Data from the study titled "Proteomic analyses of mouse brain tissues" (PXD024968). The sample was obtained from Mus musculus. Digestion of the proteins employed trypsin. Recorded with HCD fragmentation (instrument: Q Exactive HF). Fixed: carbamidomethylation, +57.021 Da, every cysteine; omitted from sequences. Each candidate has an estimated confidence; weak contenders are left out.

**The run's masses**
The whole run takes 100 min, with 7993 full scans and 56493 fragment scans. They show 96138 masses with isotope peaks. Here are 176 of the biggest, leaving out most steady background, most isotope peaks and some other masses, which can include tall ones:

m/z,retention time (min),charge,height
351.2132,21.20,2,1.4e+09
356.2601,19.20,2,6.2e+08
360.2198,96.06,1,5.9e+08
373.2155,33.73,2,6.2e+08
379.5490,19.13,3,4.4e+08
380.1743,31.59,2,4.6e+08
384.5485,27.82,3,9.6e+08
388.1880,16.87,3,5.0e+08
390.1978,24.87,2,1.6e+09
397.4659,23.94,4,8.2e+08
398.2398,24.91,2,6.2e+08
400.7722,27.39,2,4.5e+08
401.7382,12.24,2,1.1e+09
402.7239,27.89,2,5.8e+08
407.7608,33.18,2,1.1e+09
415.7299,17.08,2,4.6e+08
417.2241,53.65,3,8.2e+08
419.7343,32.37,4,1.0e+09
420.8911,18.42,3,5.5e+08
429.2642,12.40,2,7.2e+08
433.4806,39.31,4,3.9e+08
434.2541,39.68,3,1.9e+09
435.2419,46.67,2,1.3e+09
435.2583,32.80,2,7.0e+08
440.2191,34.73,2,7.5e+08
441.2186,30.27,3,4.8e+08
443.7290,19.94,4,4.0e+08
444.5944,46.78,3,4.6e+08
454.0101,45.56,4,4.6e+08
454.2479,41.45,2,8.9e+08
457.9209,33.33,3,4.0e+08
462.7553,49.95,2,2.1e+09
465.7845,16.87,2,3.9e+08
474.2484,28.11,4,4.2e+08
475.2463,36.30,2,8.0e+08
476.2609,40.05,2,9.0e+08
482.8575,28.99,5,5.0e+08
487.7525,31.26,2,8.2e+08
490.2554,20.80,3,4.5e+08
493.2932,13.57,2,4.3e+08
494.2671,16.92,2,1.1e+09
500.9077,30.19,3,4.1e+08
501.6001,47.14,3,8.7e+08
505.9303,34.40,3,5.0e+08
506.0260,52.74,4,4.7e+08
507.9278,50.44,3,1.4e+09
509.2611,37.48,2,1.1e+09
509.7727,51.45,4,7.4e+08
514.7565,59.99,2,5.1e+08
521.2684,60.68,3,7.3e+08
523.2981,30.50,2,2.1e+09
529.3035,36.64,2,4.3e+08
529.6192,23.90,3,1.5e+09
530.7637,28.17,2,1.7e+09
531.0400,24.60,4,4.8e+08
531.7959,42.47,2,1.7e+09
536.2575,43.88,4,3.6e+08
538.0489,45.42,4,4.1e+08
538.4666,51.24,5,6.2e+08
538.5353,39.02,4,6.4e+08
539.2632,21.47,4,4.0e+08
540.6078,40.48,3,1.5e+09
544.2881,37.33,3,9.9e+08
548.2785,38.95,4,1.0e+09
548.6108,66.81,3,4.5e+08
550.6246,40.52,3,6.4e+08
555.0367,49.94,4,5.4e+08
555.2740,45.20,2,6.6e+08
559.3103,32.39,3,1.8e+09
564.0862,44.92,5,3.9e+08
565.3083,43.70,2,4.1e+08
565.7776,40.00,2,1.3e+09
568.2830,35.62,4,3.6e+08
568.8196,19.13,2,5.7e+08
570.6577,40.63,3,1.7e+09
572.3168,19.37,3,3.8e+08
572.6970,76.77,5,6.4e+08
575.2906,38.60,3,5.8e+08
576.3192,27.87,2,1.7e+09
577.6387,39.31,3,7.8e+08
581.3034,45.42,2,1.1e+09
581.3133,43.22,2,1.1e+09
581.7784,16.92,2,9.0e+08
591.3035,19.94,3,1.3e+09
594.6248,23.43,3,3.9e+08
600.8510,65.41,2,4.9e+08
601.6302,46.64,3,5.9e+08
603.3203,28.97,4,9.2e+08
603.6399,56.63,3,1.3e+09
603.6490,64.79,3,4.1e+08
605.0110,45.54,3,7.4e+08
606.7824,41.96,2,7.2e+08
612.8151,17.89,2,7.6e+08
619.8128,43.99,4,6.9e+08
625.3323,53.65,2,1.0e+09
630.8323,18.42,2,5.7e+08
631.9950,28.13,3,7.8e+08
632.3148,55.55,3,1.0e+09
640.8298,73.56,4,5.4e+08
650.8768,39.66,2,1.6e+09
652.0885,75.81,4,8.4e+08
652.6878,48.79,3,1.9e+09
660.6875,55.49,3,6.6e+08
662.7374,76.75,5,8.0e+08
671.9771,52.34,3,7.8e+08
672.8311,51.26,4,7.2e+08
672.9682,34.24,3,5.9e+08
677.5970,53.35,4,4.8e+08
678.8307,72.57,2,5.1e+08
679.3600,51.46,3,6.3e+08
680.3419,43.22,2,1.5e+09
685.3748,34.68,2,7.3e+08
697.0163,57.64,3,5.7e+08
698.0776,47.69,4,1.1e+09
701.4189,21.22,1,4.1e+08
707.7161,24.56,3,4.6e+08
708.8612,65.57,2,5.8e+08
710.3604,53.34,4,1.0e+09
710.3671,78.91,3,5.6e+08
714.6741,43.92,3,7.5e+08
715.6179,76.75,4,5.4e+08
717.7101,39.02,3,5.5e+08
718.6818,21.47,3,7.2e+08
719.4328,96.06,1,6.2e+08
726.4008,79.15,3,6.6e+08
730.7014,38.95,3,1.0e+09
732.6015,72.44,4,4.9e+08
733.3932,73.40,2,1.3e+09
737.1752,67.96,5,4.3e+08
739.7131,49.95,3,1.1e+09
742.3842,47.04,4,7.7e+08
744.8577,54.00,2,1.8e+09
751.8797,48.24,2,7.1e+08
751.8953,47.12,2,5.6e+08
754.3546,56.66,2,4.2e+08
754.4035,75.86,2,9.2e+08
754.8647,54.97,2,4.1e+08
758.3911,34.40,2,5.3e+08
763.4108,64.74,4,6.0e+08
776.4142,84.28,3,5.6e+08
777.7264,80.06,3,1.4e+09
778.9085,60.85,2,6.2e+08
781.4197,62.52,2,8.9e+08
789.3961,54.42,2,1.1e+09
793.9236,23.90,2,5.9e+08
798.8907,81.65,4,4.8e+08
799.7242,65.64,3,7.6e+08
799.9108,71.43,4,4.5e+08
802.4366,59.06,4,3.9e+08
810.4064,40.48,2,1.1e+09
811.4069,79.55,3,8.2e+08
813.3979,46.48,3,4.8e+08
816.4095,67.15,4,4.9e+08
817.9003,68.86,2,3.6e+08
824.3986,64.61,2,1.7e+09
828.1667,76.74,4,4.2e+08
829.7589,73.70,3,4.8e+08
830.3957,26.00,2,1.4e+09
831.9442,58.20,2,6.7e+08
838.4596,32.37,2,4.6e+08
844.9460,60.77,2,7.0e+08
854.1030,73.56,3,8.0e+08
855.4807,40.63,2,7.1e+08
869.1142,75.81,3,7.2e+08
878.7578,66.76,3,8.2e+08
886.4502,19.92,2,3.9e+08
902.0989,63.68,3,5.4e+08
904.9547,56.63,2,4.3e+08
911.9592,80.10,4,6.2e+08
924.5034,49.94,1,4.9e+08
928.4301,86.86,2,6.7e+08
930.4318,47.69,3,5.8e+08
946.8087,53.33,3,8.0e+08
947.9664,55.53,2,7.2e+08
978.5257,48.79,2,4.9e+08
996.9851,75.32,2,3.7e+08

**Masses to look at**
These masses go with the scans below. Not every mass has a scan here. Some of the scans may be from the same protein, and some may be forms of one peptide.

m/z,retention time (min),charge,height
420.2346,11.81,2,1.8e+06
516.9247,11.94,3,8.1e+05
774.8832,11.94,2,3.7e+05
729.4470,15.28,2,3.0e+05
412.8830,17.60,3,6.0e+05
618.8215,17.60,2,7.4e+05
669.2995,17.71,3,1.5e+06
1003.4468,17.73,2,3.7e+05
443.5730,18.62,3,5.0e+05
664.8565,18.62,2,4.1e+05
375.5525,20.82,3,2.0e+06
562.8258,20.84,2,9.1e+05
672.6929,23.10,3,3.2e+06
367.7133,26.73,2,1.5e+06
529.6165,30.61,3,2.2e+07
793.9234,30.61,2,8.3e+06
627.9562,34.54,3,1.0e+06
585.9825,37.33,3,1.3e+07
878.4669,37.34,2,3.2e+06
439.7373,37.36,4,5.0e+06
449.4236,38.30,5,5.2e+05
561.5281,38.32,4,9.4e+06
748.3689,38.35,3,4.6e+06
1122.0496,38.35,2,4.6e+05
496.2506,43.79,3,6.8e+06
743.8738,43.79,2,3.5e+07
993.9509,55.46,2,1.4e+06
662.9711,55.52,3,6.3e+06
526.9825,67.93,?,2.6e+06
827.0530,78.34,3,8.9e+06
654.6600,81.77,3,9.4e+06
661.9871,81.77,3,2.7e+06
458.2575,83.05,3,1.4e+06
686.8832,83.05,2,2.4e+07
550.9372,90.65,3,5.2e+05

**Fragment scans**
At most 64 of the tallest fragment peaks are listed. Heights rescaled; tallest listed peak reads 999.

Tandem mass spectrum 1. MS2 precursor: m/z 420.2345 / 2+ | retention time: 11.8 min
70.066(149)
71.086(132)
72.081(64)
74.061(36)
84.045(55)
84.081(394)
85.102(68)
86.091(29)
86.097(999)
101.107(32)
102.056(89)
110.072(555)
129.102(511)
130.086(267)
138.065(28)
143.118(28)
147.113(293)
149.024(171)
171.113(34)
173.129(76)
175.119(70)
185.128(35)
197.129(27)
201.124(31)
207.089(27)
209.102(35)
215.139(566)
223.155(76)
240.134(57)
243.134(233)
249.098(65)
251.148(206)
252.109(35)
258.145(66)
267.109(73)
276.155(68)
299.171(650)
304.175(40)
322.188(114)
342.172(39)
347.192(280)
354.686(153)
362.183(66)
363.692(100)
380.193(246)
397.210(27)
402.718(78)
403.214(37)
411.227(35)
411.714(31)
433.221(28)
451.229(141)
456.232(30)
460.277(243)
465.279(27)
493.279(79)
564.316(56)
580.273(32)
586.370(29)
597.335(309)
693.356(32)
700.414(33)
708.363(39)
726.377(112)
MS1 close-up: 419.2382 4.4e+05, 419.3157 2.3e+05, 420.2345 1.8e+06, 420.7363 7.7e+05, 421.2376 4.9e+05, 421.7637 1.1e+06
Identified fragments: 147.113 y(1), 276.155 y(2), 347.192 y(3), 460.277 y(4), 597.335 y(5), 299.171 y(5)²⁺, 726.377 y(6), 363.692 y(6)²⁺, 243.134 b(2), 380.193 b(3), 493.279 b(4), 564.316 b(5), 693.356 b(6), 129.102 y(1)-H2O, 130.086 y(1)-NH3, 258.145 y(2)-H2O, 708.363 y(6)-H2O, 354.686 y(6)-H2O²⁺, 362.183 b(3)-H2O, 215.139 a(2), 465.279 a(4), 411.227 precursor-H2O²⁺, 185.128 internal LA, 223.155 internal HL-CO, 249.098 internal EH-H2O, 251.148 internal HL, 267.109 internal EH, 322.188 internal HLA, 451.229 internal EHLA, 84.045 Imm-E-H2O, 84.081 Imm-K-NH3, 86.097 Imm-L/I, 101.107 Imm-K, 102.056 Imm-E, 110.072 Imm-H
Rank 1: LEHLAEK (confidence 0.80); or something else (confidence 0.20)

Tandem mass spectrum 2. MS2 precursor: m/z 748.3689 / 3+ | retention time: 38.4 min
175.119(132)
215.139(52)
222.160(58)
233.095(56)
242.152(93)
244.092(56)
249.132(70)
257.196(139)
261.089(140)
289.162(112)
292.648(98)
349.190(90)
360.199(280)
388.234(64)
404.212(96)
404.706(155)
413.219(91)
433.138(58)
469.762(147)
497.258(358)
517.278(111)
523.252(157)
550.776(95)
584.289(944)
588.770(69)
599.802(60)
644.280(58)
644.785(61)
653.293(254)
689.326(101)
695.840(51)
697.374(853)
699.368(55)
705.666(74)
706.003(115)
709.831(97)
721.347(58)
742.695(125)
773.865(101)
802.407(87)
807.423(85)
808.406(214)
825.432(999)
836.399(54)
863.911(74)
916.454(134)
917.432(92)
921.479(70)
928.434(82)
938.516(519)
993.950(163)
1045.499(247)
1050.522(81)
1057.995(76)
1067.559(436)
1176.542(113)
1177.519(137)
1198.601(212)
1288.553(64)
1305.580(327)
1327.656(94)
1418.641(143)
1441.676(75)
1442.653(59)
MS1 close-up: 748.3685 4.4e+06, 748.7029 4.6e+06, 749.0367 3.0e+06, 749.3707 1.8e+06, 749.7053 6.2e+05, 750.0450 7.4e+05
Identified fragments: 175.119 y(1), 289.162 y(2), 360.199 y(3), 497.258 y(4), 249.132 y(4)²⁺, 584.289 y(5), 292.648 y(5)²⁺, 697.374 y(6), 349.190 y(6)²⁺, 825.432 y(7), 413.219 y(7)²⁺, 938.516 y(8), 469.762 y(8)²⁺, 1067.559 y(9), 1198.601 y(10), 599.802 y(10)²⁺, 1441.676 y(12), 721.347 y(12)²⁺, 863.911 y(15)²⁺, 928.434 y(16)²⁺, 993.950 y(17)²⁺, 1057.995 y(18)²⁺, 705.666 y(18)³⁺, 257.196 b(2), 388.234 b(3), 517.278 b(4), 689.326 b(6), 802.407 b(7), 916.454 b(8), 1045.499 b(9), 523.252 b(9)²⁺, 1176.542 b(10), 588.770 b(10)²⁺, 1305.580 b(11), 653.293 b(11)²⁺, 709.831 b(12)²⁺, 773.865 b(13)²⁺, 807.423 y(7)-H2O, 808.406 y(7)-NH3, 404.212 y(7)-H2O²⁺, 404.706 y(7)-NH3²⁺, 1050.522 y(9)-NH3, 1288.553 b(11)-NH3, 644.785 b(11)-NH3²⁺, 742.695 precursor-NH3³⁺, 233.095 internal ME-CO, 242.152 internal IQ, 244.092 internal NE, 261.089 internal ME, 433.138 internal MEGD, 706.003 y(18)³⁺ isotope
Rank 1: KKMEGDLNEMEIQLSHANR (confidence 0.99)

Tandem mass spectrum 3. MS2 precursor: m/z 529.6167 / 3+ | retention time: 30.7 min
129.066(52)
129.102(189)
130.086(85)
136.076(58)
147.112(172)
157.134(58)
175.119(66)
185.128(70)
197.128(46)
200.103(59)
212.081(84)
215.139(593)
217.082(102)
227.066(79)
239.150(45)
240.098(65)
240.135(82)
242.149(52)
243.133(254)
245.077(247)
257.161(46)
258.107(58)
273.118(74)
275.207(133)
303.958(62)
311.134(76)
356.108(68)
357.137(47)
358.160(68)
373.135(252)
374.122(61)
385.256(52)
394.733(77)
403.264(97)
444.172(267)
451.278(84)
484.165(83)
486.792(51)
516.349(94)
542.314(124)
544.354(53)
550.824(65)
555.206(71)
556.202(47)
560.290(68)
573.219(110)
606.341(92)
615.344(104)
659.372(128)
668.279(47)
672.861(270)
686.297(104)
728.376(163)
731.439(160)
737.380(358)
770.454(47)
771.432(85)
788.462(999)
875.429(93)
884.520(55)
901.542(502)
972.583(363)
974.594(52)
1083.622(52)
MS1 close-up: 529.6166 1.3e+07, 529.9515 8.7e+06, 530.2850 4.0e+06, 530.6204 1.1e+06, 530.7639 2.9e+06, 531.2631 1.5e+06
Identified fragments: 147.112 y(1), 275.207 y(2), 403.264 y(3), 516.349 y(4), 731.439 y(6), 788.462 y(7), 394.733 y(7)²⁺, 901.542 y(8), 451.278 y(8)²⁺, 972.583 y(9), 486.792 y(9)²⁺, 550.824 y(10)²⁺, 615.344 y(11)²⁺, 672.861 y(12)²⁺, 737.380 y(13)²⁺, 243.133 b(2), 358.160 b(3), 686.297 b(6), 129.102 y(1)-H2O, 130.086 y(1)-NH3, 385.256 y(3)-H2O, 770.454 y(7)-H2O, 771.432 y(7)-NH3, 884.520 y(8)-NH3, 1083.622 y(10)-NH3, 542.314 y(10)-NH3²⁺, 606.341 y(11)-H2O²⁺, 728.376 y(13)-H2O²⁺, 215.139 a(2), 157.134 internal AL-CO, 185.128 internal AL, 200.103 internal QA, 217.082 internal ED-CO, 227.066 internal ED-H2O, 240.098 internal EQ-H2O, 242.149 internal QL, 245.077 internal ED, 257.161 internal QK, 258.107 internal EQ, 273.118 internal GSQ, 373.135 internal DEQ, 444.172 internal DEQA
Rank 1: IEDEQALGSQLQKK (confidence 0.99)

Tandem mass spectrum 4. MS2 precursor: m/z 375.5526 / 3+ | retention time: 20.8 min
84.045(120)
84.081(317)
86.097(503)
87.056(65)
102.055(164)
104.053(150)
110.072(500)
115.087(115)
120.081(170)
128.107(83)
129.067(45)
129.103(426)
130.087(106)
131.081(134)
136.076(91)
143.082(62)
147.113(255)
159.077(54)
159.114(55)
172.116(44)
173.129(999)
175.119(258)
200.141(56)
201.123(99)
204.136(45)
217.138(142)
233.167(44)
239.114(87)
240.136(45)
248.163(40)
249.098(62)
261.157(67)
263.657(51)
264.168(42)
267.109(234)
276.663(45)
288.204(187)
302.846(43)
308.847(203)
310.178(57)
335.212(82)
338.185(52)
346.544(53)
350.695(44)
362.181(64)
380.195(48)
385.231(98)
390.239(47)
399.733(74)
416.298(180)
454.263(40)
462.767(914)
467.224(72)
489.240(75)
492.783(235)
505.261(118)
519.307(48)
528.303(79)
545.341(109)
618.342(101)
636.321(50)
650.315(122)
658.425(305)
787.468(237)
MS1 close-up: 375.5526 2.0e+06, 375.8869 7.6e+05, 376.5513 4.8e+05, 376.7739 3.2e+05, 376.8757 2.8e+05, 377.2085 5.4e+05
Identified fragments: 175.119 y(1), 288.204 y(2), 416.298 y(3), 545.341 y(4), 658.425 y(5), 787.468 y(6), 462.767 y(7)²⁺, 308.847 y(7)³⁺, 519.307 y(8)²⁺, 346.544 y(8)³⁺, 201.123 b(2), 338.185 b(3), 467.224 b(4), 200.141 y(3)-NH3²⁺, 264.168 y(4)-H2O²⁺, 385.231 y(6)-H2O²⁺, 173.129 a(2), 239.114 internal HE-CO, 249.098 internal HE-H2O, 267.109 internal HE, 362.181 internal IHE-H2O, 380.195 internal IHE, 84.045 Imm-E-H2O, 84.081 Imm-K-NH3, 86.097 Imm-L/I, 102.055 Imm-E, 110.072 Imm-H
Rank 1: SIHELEKIR (confidence 0.99)

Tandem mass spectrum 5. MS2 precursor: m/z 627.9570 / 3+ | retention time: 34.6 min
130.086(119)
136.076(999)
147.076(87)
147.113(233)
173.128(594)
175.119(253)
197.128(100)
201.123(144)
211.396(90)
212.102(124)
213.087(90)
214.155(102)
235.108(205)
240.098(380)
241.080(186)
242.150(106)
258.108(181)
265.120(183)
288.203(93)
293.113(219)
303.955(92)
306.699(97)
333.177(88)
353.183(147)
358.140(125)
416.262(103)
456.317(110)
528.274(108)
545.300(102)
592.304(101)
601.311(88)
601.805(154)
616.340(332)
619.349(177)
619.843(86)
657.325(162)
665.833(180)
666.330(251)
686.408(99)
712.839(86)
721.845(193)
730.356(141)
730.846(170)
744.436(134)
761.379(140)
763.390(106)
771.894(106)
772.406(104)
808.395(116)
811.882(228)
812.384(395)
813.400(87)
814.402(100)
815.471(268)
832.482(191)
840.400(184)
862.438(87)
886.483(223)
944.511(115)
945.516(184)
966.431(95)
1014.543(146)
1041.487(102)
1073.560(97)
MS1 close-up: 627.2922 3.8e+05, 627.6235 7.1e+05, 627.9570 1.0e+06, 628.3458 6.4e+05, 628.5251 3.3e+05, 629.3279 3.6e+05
Identified fragments: none made
Rank 1: unidentified

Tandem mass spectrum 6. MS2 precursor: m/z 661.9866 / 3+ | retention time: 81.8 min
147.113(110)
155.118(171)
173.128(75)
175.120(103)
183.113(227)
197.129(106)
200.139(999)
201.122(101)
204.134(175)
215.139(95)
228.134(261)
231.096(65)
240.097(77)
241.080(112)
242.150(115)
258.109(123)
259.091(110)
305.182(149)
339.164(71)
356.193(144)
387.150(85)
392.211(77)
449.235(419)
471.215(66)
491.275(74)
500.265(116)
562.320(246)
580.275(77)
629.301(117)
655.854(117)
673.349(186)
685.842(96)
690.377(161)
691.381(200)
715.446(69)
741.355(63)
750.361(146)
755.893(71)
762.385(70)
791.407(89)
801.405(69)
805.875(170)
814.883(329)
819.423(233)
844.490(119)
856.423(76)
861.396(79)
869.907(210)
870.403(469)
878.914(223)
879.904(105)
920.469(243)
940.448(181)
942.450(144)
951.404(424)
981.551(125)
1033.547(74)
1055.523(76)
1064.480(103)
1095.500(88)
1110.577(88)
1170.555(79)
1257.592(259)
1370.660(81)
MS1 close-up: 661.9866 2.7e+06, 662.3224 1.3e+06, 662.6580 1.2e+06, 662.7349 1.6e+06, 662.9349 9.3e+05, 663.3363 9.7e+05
Identified fragments: 147.113 y(1), 204.134 y(2), 305.182 y(3), 392.211 y(4), 449.235 y(5), 562.320 y(6), 690.377 y(7), 819.423 y(8), 920.469 y(9), 1033.547 y(10), 1170.555 y(11), 1257.592 y(12), 629.301 y(12)²⁺, 685.842 y(13)²⁺, 750.361 y(14)²⁺, 814.883 y(15)²⁺, 878.914 y(16)²⁺, 228.134 b(2), 356.193 b(3), 951.404 b(8), 1064.480 b(9), 673.349 y(7)-NH3, 801.405 y(8)-H2O, 741.355 y(14)-H2O²⁺, 805.875 y(15)-H2O²⁺, 869.907 y(16)-H2O²⁺, 870.403 y(16)-NH3²⁺, 339.164 b(3)-NH3, 200.139 a(2), 173.128 internal IS-CO, 183.113 internal IS-H2O, 197.129 internal LT-H2O, 201.122 internal IS, 215.139 internal LT, 231.096 internal TE, 240.097 internal QE-H2O, 241.080 internal EE-H2O, 242.150 internal LQ, 258.109 internal QE, 259.091 internal EE, 387.150 internal QEE
Rank 1: NLQEEISDLTEQLGSTGK and a sodium ion in place of a proton (+21.982 Da), position not fixed by the fragments (confidence 0.90)

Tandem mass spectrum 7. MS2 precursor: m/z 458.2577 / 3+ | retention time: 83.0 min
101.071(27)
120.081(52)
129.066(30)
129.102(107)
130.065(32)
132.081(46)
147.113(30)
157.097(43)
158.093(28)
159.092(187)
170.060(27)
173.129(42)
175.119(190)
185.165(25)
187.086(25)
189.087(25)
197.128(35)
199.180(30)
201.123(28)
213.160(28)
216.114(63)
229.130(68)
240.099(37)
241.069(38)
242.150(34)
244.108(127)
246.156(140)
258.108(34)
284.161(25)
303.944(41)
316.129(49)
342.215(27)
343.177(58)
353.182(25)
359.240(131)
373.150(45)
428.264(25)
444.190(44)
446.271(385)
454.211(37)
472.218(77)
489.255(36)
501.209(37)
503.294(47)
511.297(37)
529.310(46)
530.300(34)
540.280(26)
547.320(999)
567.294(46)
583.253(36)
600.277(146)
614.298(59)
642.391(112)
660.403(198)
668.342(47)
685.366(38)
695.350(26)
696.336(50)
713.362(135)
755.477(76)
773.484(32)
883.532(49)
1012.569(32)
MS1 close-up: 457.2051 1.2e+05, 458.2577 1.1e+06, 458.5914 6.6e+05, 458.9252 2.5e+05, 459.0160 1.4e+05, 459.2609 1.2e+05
Identified fragments: 175.119 y(1), 246.156 y(2), 359.240 y(3), 446.271 y(4), 547.320 y(5), 660.403 y(6), 773.484 y(7), 157.097 b(2), 343.177 b(3), 472.218 b(4), 600.277 b(5), 713.362 b(6), 158.093 y(1)-NH3, 229.130 y(2)-NH3, 342.215 y(3)-NH3, 428.264 y(4)-H2O, 529.310 y(5)-H2O, 642.391 y(6)-H2O, 755.477 y(7)-H2O, 883.532 y(8)-H2O, 1012.569 y(9)-H2O, 454.211 b(4)-H2O, 583.253 b(5)-NH3, 695.350 b(6)-H2O, 696.336 b(6)-NH3, 129.102 a(2), 685.366 a(6), 173.129 internal SI-CO, 189.087 internal TS, 201.123 internal SI, 216.114 internal GW-CO, 240.099 internal EQ-H2O, 242.150 internal QL, 244.108 internal GW, 258.108 internal EQ, 316.129 internal WE, 373.150 internal GWE, 444.190 internal WEQ, 501.209 internal GWEQ, 101.071 Imm-Q, 159.092 Imm-W
Rank 1: VGWEQLLTSIAR (confidence 0.99)

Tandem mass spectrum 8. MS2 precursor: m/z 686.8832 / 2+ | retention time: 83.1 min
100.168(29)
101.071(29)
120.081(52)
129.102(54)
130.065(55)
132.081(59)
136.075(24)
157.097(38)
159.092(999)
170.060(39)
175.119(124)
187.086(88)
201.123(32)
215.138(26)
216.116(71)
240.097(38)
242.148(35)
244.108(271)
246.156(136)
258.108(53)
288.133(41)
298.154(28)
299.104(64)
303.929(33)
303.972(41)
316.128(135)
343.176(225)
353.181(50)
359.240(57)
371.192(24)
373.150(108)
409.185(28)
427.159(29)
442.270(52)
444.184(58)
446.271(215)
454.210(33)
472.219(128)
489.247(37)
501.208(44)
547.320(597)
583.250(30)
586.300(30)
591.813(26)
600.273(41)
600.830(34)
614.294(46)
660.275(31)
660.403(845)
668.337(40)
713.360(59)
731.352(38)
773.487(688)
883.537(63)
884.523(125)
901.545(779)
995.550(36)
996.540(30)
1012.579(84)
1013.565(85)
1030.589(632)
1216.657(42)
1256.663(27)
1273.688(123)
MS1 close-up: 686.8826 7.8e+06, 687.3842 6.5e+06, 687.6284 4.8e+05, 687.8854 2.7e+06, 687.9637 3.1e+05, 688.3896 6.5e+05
Same neutral mass as scan 7, in a different charge state and at about the same time. Shared peaks include scan 7's b(6), y(1), y(2), y(3), y(4), y(5), y(6) and y(7).
Identified fragments: 175.119 y(1), 246.156 y(2), 359.240 y(3), 446.271 y(4), 547.320 y(5), 660.403 y(6), 773.487 y(7), 901.545 y(8), 1030.589 y(9), 1216.657 y(10), 1273.688 y(11), 157.097 b(2), 343.176 b(3), 472.219 b(4), 600.273 b(5), 713.360 b(6), 883.537 y(8)-H2O, 884.523 y(8)-NH3, 442.270 y(8)-H2O²⁺, 1012.579 y(9)-H2O, 1013.565 y(9)-NH3, 1256.663 y(11)-NH3, 454.210 b(4)-H2O, 583.250 b(5)-NH3, 129.102 a(2), 201.123 internal SI, 215.138 internal LT, 240.097 internal EQ-H2O, 242.148 internal QL, 244.108 internal GW, 258.108 internal EQ, 288.133 internal WE-CO, 316.128 internal WE, 353.181 internal EQL-H2O, 371.192 internal EQL, 373.150 internal GWE, 444.184 internal WEQ, 501.208 internal GWEQ, 101.071 Imm-Q, 159.092 Imm-W
Rank 1: VGWEQLLTSIAR (confidence 0.99)

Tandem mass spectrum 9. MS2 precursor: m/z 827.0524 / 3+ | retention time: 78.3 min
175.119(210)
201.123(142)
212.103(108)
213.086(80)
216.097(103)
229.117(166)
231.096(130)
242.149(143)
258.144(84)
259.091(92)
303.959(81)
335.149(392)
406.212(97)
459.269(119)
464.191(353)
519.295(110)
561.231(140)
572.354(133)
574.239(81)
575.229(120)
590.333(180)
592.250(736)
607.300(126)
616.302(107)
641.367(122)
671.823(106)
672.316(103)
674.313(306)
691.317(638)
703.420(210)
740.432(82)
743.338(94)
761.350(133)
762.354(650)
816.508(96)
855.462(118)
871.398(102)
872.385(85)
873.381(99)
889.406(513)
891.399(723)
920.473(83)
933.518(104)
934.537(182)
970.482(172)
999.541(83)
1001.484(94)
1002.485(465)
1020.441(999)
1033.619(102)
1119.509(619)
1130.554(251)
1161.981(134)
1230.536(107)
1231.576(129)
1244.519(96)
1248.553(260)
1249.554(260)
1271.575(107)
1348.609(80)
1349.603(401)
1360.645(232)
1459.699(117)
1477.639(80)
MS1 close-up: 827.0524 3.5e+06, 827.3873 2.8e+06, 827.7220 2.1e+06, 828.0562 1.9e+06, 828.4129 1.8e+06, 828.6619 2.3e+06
Identified fragments: 175.119 y(1), 335.149 y(2), 464.191 y(3), 592.250 y(4), 691.317 y(5), 762.354 y(6), 891.399 y(7), 1020.441 y(8), 1119.509 y(9), 1248.553 y(10), 1349.603 y(11), 561.231 b(5), 674.313 b(6), 761.350 b(7), 889.406 b(8), 1002.485 b(9), 1130.554 b(10), 616.302 b(11)²⁺, 1360.645 b(12), 1459.699 b(13), 574.239 y(4)-H2O, 575.229 y(4)-NH3, 873.381 y(7)-H2O, 1230.536 y(10)-H2O, 743.338 b(7)-H2O, 871.398 b(8)-H2O, 872.385 b(8)-NH3, 607.300 b(11)-H2O²⁺, 671.823 b(12)-H2O²⁺, 672.316 b(12)-NH3²⁺, 201.123 internal LS, 213.086 internal TE-H2O, 216.097 internal SQ, 229.117 internal DL, 231.096 internal TE, 242.149 internal QL, 259.091 internal EE, 1249.554 y(10) isotope
Rank 1: KMDADLSQLQTEVEEAVQECR (confidence 0.99)

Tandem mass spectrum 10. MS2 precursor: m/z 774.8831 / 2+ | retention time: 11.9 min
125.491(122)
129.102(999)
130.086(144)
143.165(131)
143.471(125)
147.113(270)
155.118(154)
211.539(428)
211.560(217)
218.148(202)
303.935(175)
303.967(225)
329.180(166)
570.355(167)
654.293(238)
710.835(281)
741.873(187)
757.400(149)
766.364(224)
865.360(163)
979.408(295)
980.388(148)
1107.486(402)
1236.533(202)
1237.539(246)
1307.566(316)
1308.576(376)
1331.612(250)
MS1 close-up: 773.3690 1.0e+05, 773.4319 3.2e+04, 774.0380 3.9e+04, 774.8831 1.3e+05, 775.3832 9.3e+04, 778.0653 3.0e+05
Identified fragments: 147.113 y(1), 218.148 y(2), 979.408 y(8), 1107.486 y(9), 1236.533 y(10), 1307.566 y(11), 654.293 y(11)²⁺, 710.835 y(12)²⁺, 570.355 b(5), 1331.612 b(11), 129.102 y(1)-H2O, 130.086 y(1)-NH3, 329.180 y(3)-NH3, 766.364 precursor-NH3²⁺, 1237.539 y(10) isotope, 1308.576 y(11) isotope
Rank 1: KLAEKDEEMEQAK (confidence 0.99)

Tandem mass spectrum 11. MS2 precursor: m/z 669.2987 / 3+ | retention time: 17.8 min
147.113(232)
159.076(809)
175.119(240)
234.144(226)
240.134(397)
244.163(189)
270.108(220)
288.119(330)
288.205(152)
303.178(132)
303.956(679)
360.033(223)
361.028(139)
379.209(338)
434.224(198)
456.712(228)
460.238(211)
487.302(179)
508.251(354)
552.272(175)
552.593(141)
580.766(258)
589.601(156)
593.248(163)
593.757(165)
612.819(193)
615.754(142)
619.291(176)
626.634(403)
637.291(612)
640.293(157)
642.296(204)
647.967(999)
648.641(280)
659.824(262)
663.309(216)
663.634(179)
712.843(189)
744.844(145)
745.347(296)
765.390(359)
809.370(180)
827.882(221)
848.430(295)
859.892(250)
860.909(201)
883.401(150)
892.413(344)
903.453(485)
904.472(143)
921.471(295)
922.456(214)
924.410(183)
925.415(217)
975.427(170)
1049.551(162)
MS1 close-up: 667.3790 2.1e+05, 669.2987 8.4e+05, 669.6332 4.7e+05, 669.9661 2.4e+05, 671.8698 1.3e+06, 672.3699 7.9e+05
Identified fragments: 175.119 y(1), 379.209 y(3), 508.251 y(4), 637.291 y(5), 765.390 y(6), 456.712 y(7)²⁺, 744.844 y(12)²⁺, 809.370 y(13)²⁺, 859.892 y(14)²⁺, 924.410 y(15)²⁺, 640.293 y(16)³⁺, 159.076 b(2), 288.119 b(3), 848.430 y(7)-CH4SO, 712.843 y(12)-CH4SO²⁺, 892.413 y(15)-CH4SO²⁺, 270.108 b(3)-H2O, 647.967 precursor-CH4SO³⁺
Rank 1: SAETEKEM(ox)ATM(ox)KEEFGR (confidence 0.99)

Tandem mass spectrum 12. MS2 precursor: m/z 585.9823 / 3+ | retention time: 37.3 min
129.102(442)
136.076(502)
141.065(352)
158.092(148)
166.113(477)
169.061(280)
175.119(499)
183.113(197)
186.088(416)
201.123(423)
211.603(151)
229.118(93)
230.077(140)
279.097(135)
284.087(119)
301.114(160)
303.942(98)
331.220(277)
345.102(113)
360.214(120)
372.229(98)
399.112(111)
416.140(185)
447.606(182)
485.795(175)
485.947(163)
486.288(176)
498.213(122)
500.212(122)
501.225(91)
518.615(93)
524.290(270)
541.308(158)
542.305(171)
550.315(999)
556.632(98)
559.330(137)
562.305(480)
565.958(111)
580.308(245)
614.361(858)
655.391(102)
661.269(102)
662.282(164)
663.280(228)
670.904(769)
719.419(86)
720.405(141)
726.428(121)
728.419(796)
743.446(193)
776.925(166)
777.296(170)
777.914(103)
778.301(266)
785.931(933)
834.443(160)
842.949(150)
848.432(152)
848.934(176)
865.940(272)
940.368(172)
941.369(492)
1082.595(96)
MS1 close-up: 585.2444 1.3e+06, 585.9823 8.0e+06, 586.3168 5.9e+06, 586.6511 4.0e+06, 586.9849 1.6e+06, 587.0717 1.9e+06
Identified fragments: 175.119 y(1), 331.220 y(2), 166.113 y(2)²⁺, 559.330 y(4), 743.446 y(6), 372.229 y(6)²⁺, 485.795 y(8)²⁺, 550.315 y(9)²⁺, 614.361 y(10)²⁺, 670.904 y(11)²⁺, 728.419 y(12)²⁺, 485.947 y(12)³⁺, 785.931 y(13)²⁺, 524.290 y(13)³⁺, 842.949 y(14)²⁺, 562.305 y(14)³⁺, 186.088 b(2), 301.114 b(3), 416.140 b(4), 542.305 y(4)-NH3, 655.391 y(5)-NH3, 726.428 y(6)-NH3, 1082.595 y(9)-NH3, 541.308 y(9)-H2O²⁺, 776.925 y(13)-H2O²⁺, 834.443 y(14)-NH3²⁺, 169.061 b(2)-NH3, 284.087 b(3)-NH3, 399.112 b(4)-NH3, 158.092 a(2), 580.308 precursor-NH3³⁺, 201.123 internal DL-CO, 229.118 internal DL, 230.077 internal ND, 345.102 internal NDD
Rank 1: ANDDLKENIAIVERR (confidence 0.99)

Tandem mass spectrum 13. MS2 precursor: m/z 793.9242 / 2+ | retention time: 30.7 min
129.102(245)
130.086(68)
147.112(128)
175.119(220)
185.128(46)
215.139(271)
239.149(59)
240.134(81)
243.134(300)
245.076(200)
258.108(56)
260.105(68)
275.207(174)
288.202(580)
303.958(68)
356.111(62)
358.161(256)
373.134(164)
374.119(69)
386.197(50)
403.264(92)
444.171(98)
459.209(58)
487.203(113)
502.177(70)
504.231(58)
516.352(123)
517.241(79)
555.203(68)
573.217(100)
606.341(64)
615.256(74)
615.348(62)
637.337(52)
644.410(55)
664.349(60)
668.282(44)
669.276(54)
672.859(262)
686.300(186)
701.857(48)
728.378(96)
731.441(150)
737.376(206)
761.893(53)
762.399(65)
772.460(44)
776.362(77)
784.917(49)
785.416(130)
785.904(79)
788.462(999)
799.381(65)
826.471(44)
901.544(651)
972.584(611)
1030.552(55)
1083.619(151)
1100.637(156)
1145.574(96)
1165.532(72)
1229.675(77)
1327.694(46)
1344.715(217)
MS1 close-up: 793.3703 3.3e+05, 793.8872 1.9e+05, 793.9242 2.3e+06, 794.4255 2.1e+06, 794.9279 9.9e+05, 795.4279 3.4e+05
Same neutral mass as scan 3, at another charge and at about the same time. The peaks in common include scan 3's y(4), y(6), y(7), y(8), y(9), y(11)²⁺, y(12)²⁺ and y(13)²⁺.
Identified fragments: 147.112 y(1), 275.207 y(2), 403.264 y(3), 516.352 y(4), 644.410 y(5), 731.441 y(6), 788.462 y(7), 901.544 y(8), 972.584 y(9), 1100.637 y(10), 1229.675 y(11), 615.348 y(11)²⁺, 1344.715 y(12), 672.859 y(12)²⁺, 737.376 y(13)²⁺, 243.134 b(2), 358.161 b(3), 487.203 b(4), 615.256 b(5), 686.300 b(6), 799.381 b(7), 129.102 y(1)-H2O, 130.086 y(1)-NH3, 1083.619 y(10)-NH3, 606.341 y(11)-H2O²⁺, 1327.694 y(12)-NH3, 664.349 y(12)-NH3²⁺, 728.378 y(13)-H2O²⁺, 668.282 b(6)-H2O, 669.276 b(6)-NH3, 215.139 a(2), 459.209 a(4), 784.917 precursor-H2O²⁺, 785.416 precursor-NH3²⁺, 185.128 internal AL, 245.076 internal ED, 258.108 internal EQ, 356.111 internal EDE-H2O, 373.134 internal DEQ, 374.119 internal EDE, 444.171 internal DEQA, 502.177 internal EDEQ
Rank 1: IEDEQALGSQLQKK (confidence 0.99)

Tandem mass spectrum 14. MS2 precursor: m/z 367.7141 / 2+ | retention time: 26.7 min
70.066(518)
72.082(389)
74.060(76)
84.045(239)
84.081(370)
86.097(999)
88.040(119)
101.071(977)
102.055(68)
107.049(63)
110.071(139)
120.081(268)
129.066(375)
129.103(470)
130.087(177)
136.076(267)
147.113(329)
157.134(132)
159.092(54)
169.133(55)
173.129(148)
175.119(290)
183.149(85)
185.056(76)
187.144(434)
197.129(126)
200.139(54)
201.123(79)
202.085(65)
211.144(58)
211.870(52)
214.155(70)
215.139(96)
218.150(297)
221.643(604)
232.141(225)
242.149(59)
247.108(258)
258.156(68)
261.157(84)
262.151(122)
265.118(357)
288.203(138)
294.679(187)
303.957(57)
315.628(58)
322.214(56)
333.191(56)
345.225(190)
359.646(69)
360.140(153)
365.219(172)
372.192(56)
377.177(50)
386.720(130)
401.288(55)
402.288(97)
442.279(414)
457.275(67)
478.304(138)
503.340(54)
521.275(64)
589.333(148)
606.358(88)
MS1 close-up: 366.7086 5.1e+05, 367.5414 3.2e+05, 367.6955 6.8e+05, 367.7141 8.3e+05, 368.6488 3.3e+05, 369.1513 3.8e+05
Identified fragments: 147.113 y(1), 218.150 y(2), 365.219 y(3), 478.304 y(4), 606.358 y(5), 129.066 b(2), 129.103 y(1)-H2O, 130.087 y(1)-NH3, 200.139 y(2)-H2O, 201.123 y(2)-NH3, 589.333 y(5)-NH3, 101.071 a(2), 84.045 Imm-Q-NH3, 84.081 Imm-K-NH3, 86.097 Imm-L/I, 120.081 Imm-F
Rank 1: GAQLFAK (confidence 0.98)

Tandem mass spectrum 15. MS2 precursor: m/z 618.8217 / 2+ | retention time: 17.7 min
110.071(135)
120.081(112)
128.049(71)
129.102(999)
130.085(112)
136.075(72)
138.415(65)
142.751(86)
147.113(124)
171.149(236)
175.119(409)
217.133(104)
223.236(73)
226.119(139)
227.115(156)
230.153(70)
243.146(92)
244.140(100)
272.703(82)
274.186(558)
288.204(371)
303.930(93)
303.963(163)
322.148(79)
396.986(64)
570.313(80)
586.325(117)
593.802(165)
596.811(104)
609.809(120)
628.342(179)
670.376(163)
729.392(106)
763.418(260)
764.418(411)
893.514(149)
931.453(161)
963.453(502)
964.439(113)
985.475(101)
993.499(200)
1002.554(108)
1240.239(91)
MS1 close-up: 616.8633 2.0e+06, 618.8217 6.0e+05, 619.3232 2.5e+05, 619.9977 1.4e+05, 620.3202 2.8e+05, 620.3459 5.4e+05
Identified fragments: 175.119 y(1), 274.186 y(2), 628.342 y(6), 729.392 y(7), 993.499 y(9), 244.140 b(2), 963.453 b(9), 227.115 b(2)-NH3, 609.809 precursor-H2O²⁺, 226.119 internal PAG, 136.075 Imm-Y
Rank 1: SRYTTPAGEVR (confidence 0.99)

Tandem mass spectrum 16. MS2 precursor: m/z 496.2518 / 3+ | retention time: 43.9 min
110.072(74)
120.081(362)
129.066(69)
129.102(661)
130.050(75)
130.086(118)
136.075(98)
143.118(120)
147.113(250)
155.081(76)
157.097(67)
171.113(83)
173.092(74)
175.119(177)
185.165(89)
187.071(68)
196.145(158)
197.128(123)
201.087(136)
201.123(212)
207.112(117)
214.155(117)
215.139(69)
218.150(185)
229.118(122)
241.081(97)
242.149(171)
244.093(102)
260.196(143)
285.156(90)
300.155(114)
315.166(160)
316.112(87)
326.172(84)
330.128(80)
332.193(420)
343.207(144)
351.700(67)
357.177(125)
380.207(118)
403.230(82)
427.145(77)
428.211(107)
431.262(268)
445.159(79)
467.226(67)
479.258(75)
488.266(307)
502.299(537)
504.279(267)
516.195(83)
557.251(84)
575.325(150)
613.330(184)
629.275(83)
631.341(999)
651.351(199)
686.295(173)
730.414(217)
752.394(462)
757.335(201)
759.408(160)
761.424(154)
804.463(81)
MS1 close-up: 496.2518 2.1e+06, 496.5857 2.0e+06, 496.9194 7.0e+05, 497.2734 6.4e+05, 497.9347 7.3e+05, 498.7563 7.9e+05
Identified fragments: 147.113 y(1), 218.150 y(2), 332.193 y(3), 431.262 y(4), 502.299 y(5), 631.341 y(6), 730.414 y(7), 242.149 b(2), 357.177 b(3), 428.211 b(4), 557.251 b(5), 686.295 b(6), 757.335 b(7), 129.102 y(1)-H2O, 130.086 y(1)-NH3, 201.123 y(2)-NH3, 315.166 y(3)-NH3, 613.330 y(6)-H2O, 214.155 a(2), 143.118 internal AV-CO, 171.113 internal AV, 173.092 internal AE-CO, 187.071 internal DA, 201.087 internal AE, 229.118 internal VE, 244.093 internal QD, 285.156 internal AVN, 300.155 internal EAV, 316.112 internal DAE, 330.128 internal AEE, 445.159 internal DAEE
Rank 1: LQDAEEAVEAVNAK (confidence 0.99)

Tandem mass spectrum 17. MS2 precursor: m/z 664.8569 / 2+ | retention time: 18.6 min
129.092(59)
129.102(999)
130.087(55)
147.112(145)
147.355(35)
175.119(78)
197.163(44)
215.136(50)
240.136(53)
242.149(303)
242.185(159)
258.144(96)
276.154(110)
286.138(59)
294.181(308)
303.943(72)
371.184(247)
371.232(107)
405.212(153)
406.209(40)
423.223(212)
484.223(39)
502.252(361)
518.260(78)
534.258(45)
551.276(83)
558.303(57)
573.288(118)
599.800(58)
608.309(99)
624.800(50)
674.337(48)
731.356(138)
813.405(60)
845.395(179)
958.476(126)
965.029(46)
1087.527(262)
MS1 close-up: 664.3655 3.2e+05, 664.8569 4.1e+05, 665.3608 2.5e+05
Identified fragments: 147.112 y(1), 276.154 y(2), 502.252 y(4), 573.288 y(5), 674.337 y(6), 731.356 y(7), 845.395 y(8), 958.476 y(9), 1087.527 y(10), 608.309 y(11)²⁺, 242.185 b(2), 371.232 b(3), 129.102 y(1)-H2O, 130.087 y(1)-NH3, 258.144 y(2)-H2O, 599.800 y(11)-NH3²⁺
Rank 1: LKELNGTAPEEK (confidence 0.99)

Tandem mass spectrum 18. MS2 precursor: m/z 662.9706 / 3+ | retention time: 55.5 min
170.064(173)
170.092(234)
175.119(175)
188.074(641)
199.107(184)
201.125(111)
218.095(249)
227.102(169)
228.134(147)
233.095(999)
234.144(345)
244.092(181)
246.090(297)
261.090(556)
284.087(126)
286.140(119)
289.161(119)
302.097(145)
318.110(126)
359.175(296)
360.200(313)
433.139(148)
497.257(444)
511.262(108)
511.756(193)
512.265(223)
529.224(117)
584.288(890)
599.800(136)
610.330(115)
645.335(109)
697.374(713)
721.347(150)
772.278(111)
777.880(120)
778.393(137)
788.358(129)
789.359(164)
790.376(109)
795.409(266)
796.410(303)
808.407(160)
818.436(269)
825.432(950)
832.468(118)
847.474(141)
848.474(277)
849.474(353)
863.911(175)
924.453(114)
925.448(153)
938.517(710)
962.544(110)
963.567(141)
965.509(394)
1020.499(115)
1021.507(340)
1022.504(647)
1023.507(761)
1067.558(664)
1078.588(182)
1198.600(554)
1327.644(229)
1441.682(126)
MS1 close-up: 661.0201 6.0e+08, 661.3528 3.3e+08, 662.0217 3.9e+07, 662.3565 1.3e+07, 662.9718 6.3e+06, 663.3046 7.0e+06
Compared with scan 2, this peptide measures about 256.19 Da lighter. The peaks in common include that scan's y(7), y(8), y(9), y(10), y(10)²⁺, y(12), y(12)²⁺ and y(15)²⁺. Moved by the same mass: that scan's b(4) to 261.090 (b(2) here), b(6) to 433.139 (b(4) here).
Identified fragments: 175.119 y(1), 289.161 y(2), 360.200 y(3), 497.257 y(4), 584.288 y(5), 697.374 y(6), 825.432 y(7), 938.517 y(8), 1067.558 y(9), 1198.600 y(10), 599.800 y(10)²⁺, 1327.644 y(11), 1441.682 y(12), 721.347 y(12)²⁺, 777.880 y(13)²⁺, 863.911 y(15)²⁺, 261.090 b(2), 318.110 b(3), 433.139 b(4), 808.407 y(7)-NH3, 772.278 b(7)-NH3, 233.095 a(2), 201.125 internal LS, 228.134 internal LN, 244.092 internal NE, 284.087 internal EGD-H2O, 286.140 internal GDL, 302.097 internal EGD
Rank 1: MEGDLNEMEIQLSHANR (confidence 0.99)
Probably mixed in: NMLFSGTNIAAGK [z=2] - 246.090 b(2), 359.175 b(3), 818.436 y(9), 965.509 y(10), 1078.588 y(11)

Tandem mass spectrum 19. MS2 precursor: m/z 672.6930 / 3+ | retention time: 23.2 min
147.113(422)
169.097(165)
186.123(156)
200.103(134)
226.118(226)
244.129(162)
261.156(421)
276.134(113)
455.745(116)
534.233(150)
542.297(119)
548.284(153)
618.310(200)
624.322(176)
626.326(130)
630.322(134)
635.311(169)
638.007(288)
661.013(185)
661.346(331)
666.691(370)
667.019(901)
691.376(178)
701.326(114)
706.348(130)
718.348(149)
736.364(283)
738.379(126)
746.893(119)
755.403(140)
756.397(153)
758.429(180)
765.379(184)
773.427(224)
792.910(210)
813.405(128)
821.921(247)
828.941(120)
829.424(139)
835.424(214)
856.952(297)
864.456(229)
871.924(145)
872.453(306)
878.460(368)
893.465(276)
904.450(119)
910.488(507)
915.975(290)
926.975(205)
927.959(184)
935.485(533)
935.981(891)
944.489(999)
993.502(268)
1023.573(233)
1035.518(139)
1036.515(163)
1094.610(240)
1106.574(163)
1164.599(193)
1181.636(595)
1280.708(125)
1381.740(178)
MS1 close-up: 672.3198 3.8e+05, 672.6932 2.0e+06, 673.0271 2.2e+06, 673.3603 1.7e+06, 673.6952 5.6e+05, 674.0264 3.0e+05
Identified fragments: 147.113 y(1), 261.156 y(2), 773.427 y(6), 910.488 y(7), 455.745 y(7)²⁺, 1023.573 y(8), 1094.610 y(9), 1181.636 y(10), 1280.708 y(11), 1381.740 y(12), 691.376 y(12)²⁺, 755.403 y(13)²⁺, 828.941 y(14)²⁺, 872.453 y(15)²⁺, 915.975 y(16)²⁺, 944.489 y(17)²⁺, 186.123 b(2), 635.311 b(6), 736.364 b(7), 835.424 b(8), 993.502 b(10), 1106.574 b(11), 821.921 b(15)²⁺, 878.460 b(16)²⁺, 935.485 b(17)²⁺, 244.129 y(2)-NH3, 756.397 y(6)-NH3, 893.465 y(7)-NH3, 1164.599 y(10)-NH3, 746.893 y(13)-NH3²⁺, 935.981 y(17)-NH3²⁺, 169.097 b(2)-NH3, 718.348 b(7)-H2O, 904.450 b(9)-H2O, 813.405 b(15)-NH3²⁺, 926.975 b(17)-NH3²⁺, 666.691 precursor-H2O³⁺, 667.019 precursor-NH3³⁺, 276.134 internal FQ
Rank 1: KGSSFQTVSALHRENLNK (confidence 0.99)

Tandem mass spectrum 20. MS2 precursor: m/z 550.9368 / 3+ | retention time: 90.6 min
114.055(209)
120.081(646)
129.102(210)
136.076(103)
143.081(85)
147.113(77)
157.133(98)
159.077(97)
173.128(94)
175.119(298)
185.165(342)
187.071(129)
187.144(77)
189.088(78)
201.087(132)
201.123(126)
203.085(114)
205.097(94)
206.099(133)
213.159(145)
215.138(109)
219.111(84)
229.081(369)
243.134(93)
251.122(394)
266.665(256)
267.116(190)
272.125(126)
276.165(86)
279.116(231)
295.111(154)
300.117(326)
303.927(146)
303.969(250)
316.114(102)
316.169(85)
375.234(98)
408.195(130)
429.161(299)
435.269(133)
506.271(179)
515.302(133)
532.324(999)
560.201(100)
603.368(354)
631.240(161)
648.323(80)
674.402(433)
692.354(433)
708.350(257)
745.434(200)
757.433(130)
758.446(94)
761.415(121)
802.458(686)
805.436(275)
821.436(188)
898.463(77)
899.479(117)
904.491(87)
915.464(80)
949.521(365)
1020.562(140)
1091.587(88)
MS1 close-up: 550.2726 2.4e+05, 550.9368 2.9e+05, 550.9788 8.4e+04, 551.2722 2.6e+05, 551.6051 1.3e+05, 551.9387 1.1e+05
Identified fragments: 175.119 y(1), 435.269 y(3), 532.324 y(4), 266.665 y(4)²⁺, 603.368 y(5), 674.402 y(6), 745.434 y(7), 802.458 y(8), 949.521 y(9), 1020.562 y(10), 1091.587 y(11), 114.055 b(1), 229.081 b(2), 300.117 b(3), 429.161 b(4), 560.201 b(5), 631.240 b(6), 515.302 y(4)-NH3, 201.087 a(2), 272.125 a(3), 143.081 internal AA, 159.077 internal DA-CO, 187.071 internal DA, 203.085 internal MA, 205.097 internal FG, 219.111 internal AF, 316.114 internal DAE, 120.081 Imm-F
Rank 1: (ac)-ADAEMAAFGAAAPFLR (confidence 0.99)

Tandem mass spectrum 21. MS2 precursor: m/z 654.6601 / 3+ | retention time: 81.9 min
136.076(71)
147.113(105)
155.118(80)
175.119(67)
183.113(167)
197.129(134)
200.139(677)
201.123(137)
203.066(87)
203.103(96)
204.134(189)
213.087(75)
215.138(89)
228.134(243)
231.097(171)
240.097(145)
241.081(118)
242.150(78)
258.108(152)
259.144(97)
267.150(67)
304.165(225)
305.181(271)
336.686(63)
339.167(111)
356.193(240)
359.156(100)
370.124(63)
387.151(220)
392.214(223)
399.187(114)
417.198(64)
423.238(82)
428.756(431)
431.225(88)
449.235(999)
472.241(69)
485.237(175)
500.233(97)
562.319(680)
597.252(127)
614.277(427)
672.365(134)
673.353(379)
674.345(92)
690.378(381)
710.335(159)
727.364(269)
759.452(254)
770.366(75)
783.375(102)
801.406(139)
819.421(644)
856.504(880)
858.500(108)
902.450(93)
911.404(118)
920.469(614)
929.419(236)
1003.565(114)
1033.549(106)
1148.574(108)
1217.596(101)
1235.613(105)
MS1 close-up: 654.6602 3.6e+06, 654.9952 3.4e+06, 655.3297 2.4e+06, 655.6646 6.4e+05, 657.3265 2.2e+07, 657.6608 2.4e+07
Relative to scan 6, this peptide measures about 21.98 Da lighter. Shared peaks include scan 6's y(3), y(4), y(5), y(6), y(7), y(8), y(9) and y(10). Moved by the same mass: scan 6's b(8) to 929.419, y(11) to 1148.574, y(12) to 1235.613.
Identified fragments: 147.113 y(1), 204.134 y(2), 305.181 y(3), 392.214 y(4), 449.235 y(5), 562.319 y(6), 690.378 y(7), 819.421 y(8), 920.469 y(9), 1033.549 y(10), 1148.574 y(11), 1235.613 y(12), 228.134 b(2), 356.193 b(3), 485.237 b(4), 614.277 b(5), 727.364 b(6), 929.419 b(8), 431.225 y(5)-H2O, 672.365 y(7)-H2O, 673.353 y(7)-NH3, 336.686 y(7)-H2O²⁺, 801.406 y(8)-H2O, 902.450 y(9)-H2O, 1217.596 y(12)-H2O, 339.167 b(3)-NH3, 597.252 b(5)-NH3, 710.335 b(6)-NH3, 911.404 b(8)-H2O, 200.139 a(2), 183.113 internal IS-H2O, 197.129 internal LT-H2O, 201.123 internal IS, 203.066 internal SD, 203.103 internal TE-CO, 213.087 internal TE-H2O, 215.138 internal LT, 231.097 internal TE, 240.097 internal QE-H2O, 242.150 internal LQ, 258.108 internal QE, 359.156 internal TEQ, 387.151 internal QEE, 417.198 internal SDLT, 472.241 internal LTEQ, 500.233 internal LQEE
Rank 1: NLQEEISDLTEQLGSTGK (confidence 0.99)

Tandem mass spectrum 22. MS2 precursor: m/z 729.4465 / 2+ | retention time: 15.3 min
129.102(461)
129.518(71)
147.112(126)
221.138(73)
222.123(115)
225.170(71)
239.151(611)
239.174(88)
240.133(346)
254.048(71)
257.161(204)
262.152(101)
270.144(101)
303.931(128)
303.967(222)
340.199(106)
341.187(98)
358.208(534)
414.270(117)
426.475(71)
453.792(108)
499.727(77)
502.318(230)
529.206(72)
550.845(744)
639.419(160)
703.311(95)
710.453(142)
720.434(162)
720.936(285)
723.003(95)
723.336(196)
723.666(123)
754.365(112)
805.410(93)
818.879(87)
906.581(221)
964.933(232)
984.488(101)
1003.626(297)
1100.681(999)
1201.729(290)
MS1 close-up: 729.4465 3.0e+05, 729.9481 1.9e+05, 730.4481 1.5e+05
Identified fragments: 147.112 y(1), 414.270 y(4), 639.419 y(6), 710.453 y(7), 906.581 y(9), 453.792 y(9)²⁺, 1003.626 y(10), 502.318 y(10)²⁺, 1100.681 y(11), 550.845 y(11)²⁺, 1201.729 y(12), 257.161 b(2), 358.208 b(3), 129.102 y(1)-H2O, 239.151 b(2)-H2O, 240.133 b(2)-NH3, 340.199 b(3)-H2O, 720.434 precursor-H2O²⁺, 720.936 precursor-NH3²⁺
Rank 1: QKTPPPVAPKPAVK (confidence 0.99)

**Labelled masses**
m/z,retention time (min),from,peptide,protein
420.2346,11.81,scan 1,LEHLAEK (uncertain),-
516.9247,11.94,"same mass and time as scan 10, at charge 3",KLAEKDEEMEQAK,Myh7 (or a close relative)
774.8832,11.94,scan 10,KLAEKDEEMEQAK,Myh7 (or a close relative)
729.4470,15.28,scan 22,QKTPPPVAPKPAVK,Synpo2
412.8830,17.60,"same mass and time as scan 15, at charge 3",SRYTTPAGEVR,Npepps
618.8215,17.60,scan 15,SRYTTPAGEVR,Npepps
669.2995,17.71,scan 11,SAETEKEM(ox)ATM(ox)KEEFGR,Myh7
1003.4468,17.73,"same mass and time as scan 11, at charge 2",SAETEKEM(ox)ATM(ox)KEEFGR,Myh7
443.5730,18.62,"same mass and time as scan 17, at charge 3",LKELNGTAPEEK,Plaa
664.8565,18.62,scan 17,LKELNGTAPEEK,Plaa
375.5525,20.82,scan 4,SIHELEKIR,Myh7
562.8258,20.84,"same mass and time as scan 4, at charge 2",SIHELEKIR,Myh7
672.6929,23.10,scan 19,KGSSFQTVSALHRENLNK,Myh7 (or a close relative)
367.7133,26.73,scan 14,GAQLFAK,Synpo2
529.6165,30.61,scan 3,IEDEQALGSQLQKK,Myh7
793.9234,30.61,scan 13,IEDEQALGSQLQKK,Myh7
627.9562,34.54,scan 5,no label,-
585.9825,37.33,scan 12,ANDDLKENIAIVERR,Myh7 (or a close relative)
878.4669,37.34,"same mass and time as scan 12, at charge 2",ANDDLKENIAIVERR,Myh7 (or a close relative)
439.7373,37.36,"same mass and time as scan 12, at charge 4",ANDDLKENIAIVERR,Myh7 (or a close relative)
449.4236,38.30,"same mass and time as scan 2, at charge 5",KKMEGDLNEMEIQLSHANR,Myh7
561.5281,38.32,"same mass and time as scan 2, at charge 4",KKMEGDLNEMEIQLSHANR,Myh7
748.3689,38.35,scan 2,KKMEGDLNEMEIQLSHANR,Myh7
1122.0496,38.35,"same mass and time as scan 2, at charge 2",KKMEGDLNEMEIQLSHANR,Myh7
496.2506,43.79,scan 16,LQDAEEAVEAVNAK,Myh7 (or a close relative)
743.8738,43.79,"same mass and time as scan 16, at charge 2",LQDAEEAVEAVNAK,Myh7 (or a close relative)
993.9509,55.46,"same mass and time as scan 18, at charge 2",MEGDLNEMEIQLSHANR,Myh7
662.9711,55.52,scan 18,MEGDLNEMEIQLSHANR,Myh7
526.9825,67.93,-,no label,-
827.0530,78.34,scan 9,KMDADLSQLQTEVEEAVQECR,Myh7
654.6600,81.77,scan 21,NLQEEISDLTEQLGSTGK,Myh7
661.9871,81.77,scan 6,"NLQEEISDLTEQLGSTGK plus a sodium ion in place of a proton (+21.982 Da), site not determined",Myh7
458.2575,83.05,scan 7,VGWEQLLTSIAR,Actn3
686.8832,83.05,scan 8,VGWEQLLTSIAR,Actn3
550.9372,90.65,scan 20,(ac)-ADAEMAAFGAAAPFLR,Myh7

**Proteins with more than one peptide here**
- Scans 2, 3, 4, 6, 9, 10, 11, 12, 13, 16, 18, 19, 20 and 21: 12 peptides of Myosin-7 (Myh7, Q91Z83). These scans cover residues 2-17, 640-657, 842-858, 1094-1107, 1397-1410, 1504-1530, 1575-1587, 1616-1634, 1663-1677 and 1729-1749 of its 1935 residues. 4 of the peptides could also come from a close relative.
- Scans 14 and 22: 2 peptides of Synaptopodin-2 (Synpo2, Q91YE8). These scans cover residues 742-755 and 865-871 of its 1087 residues.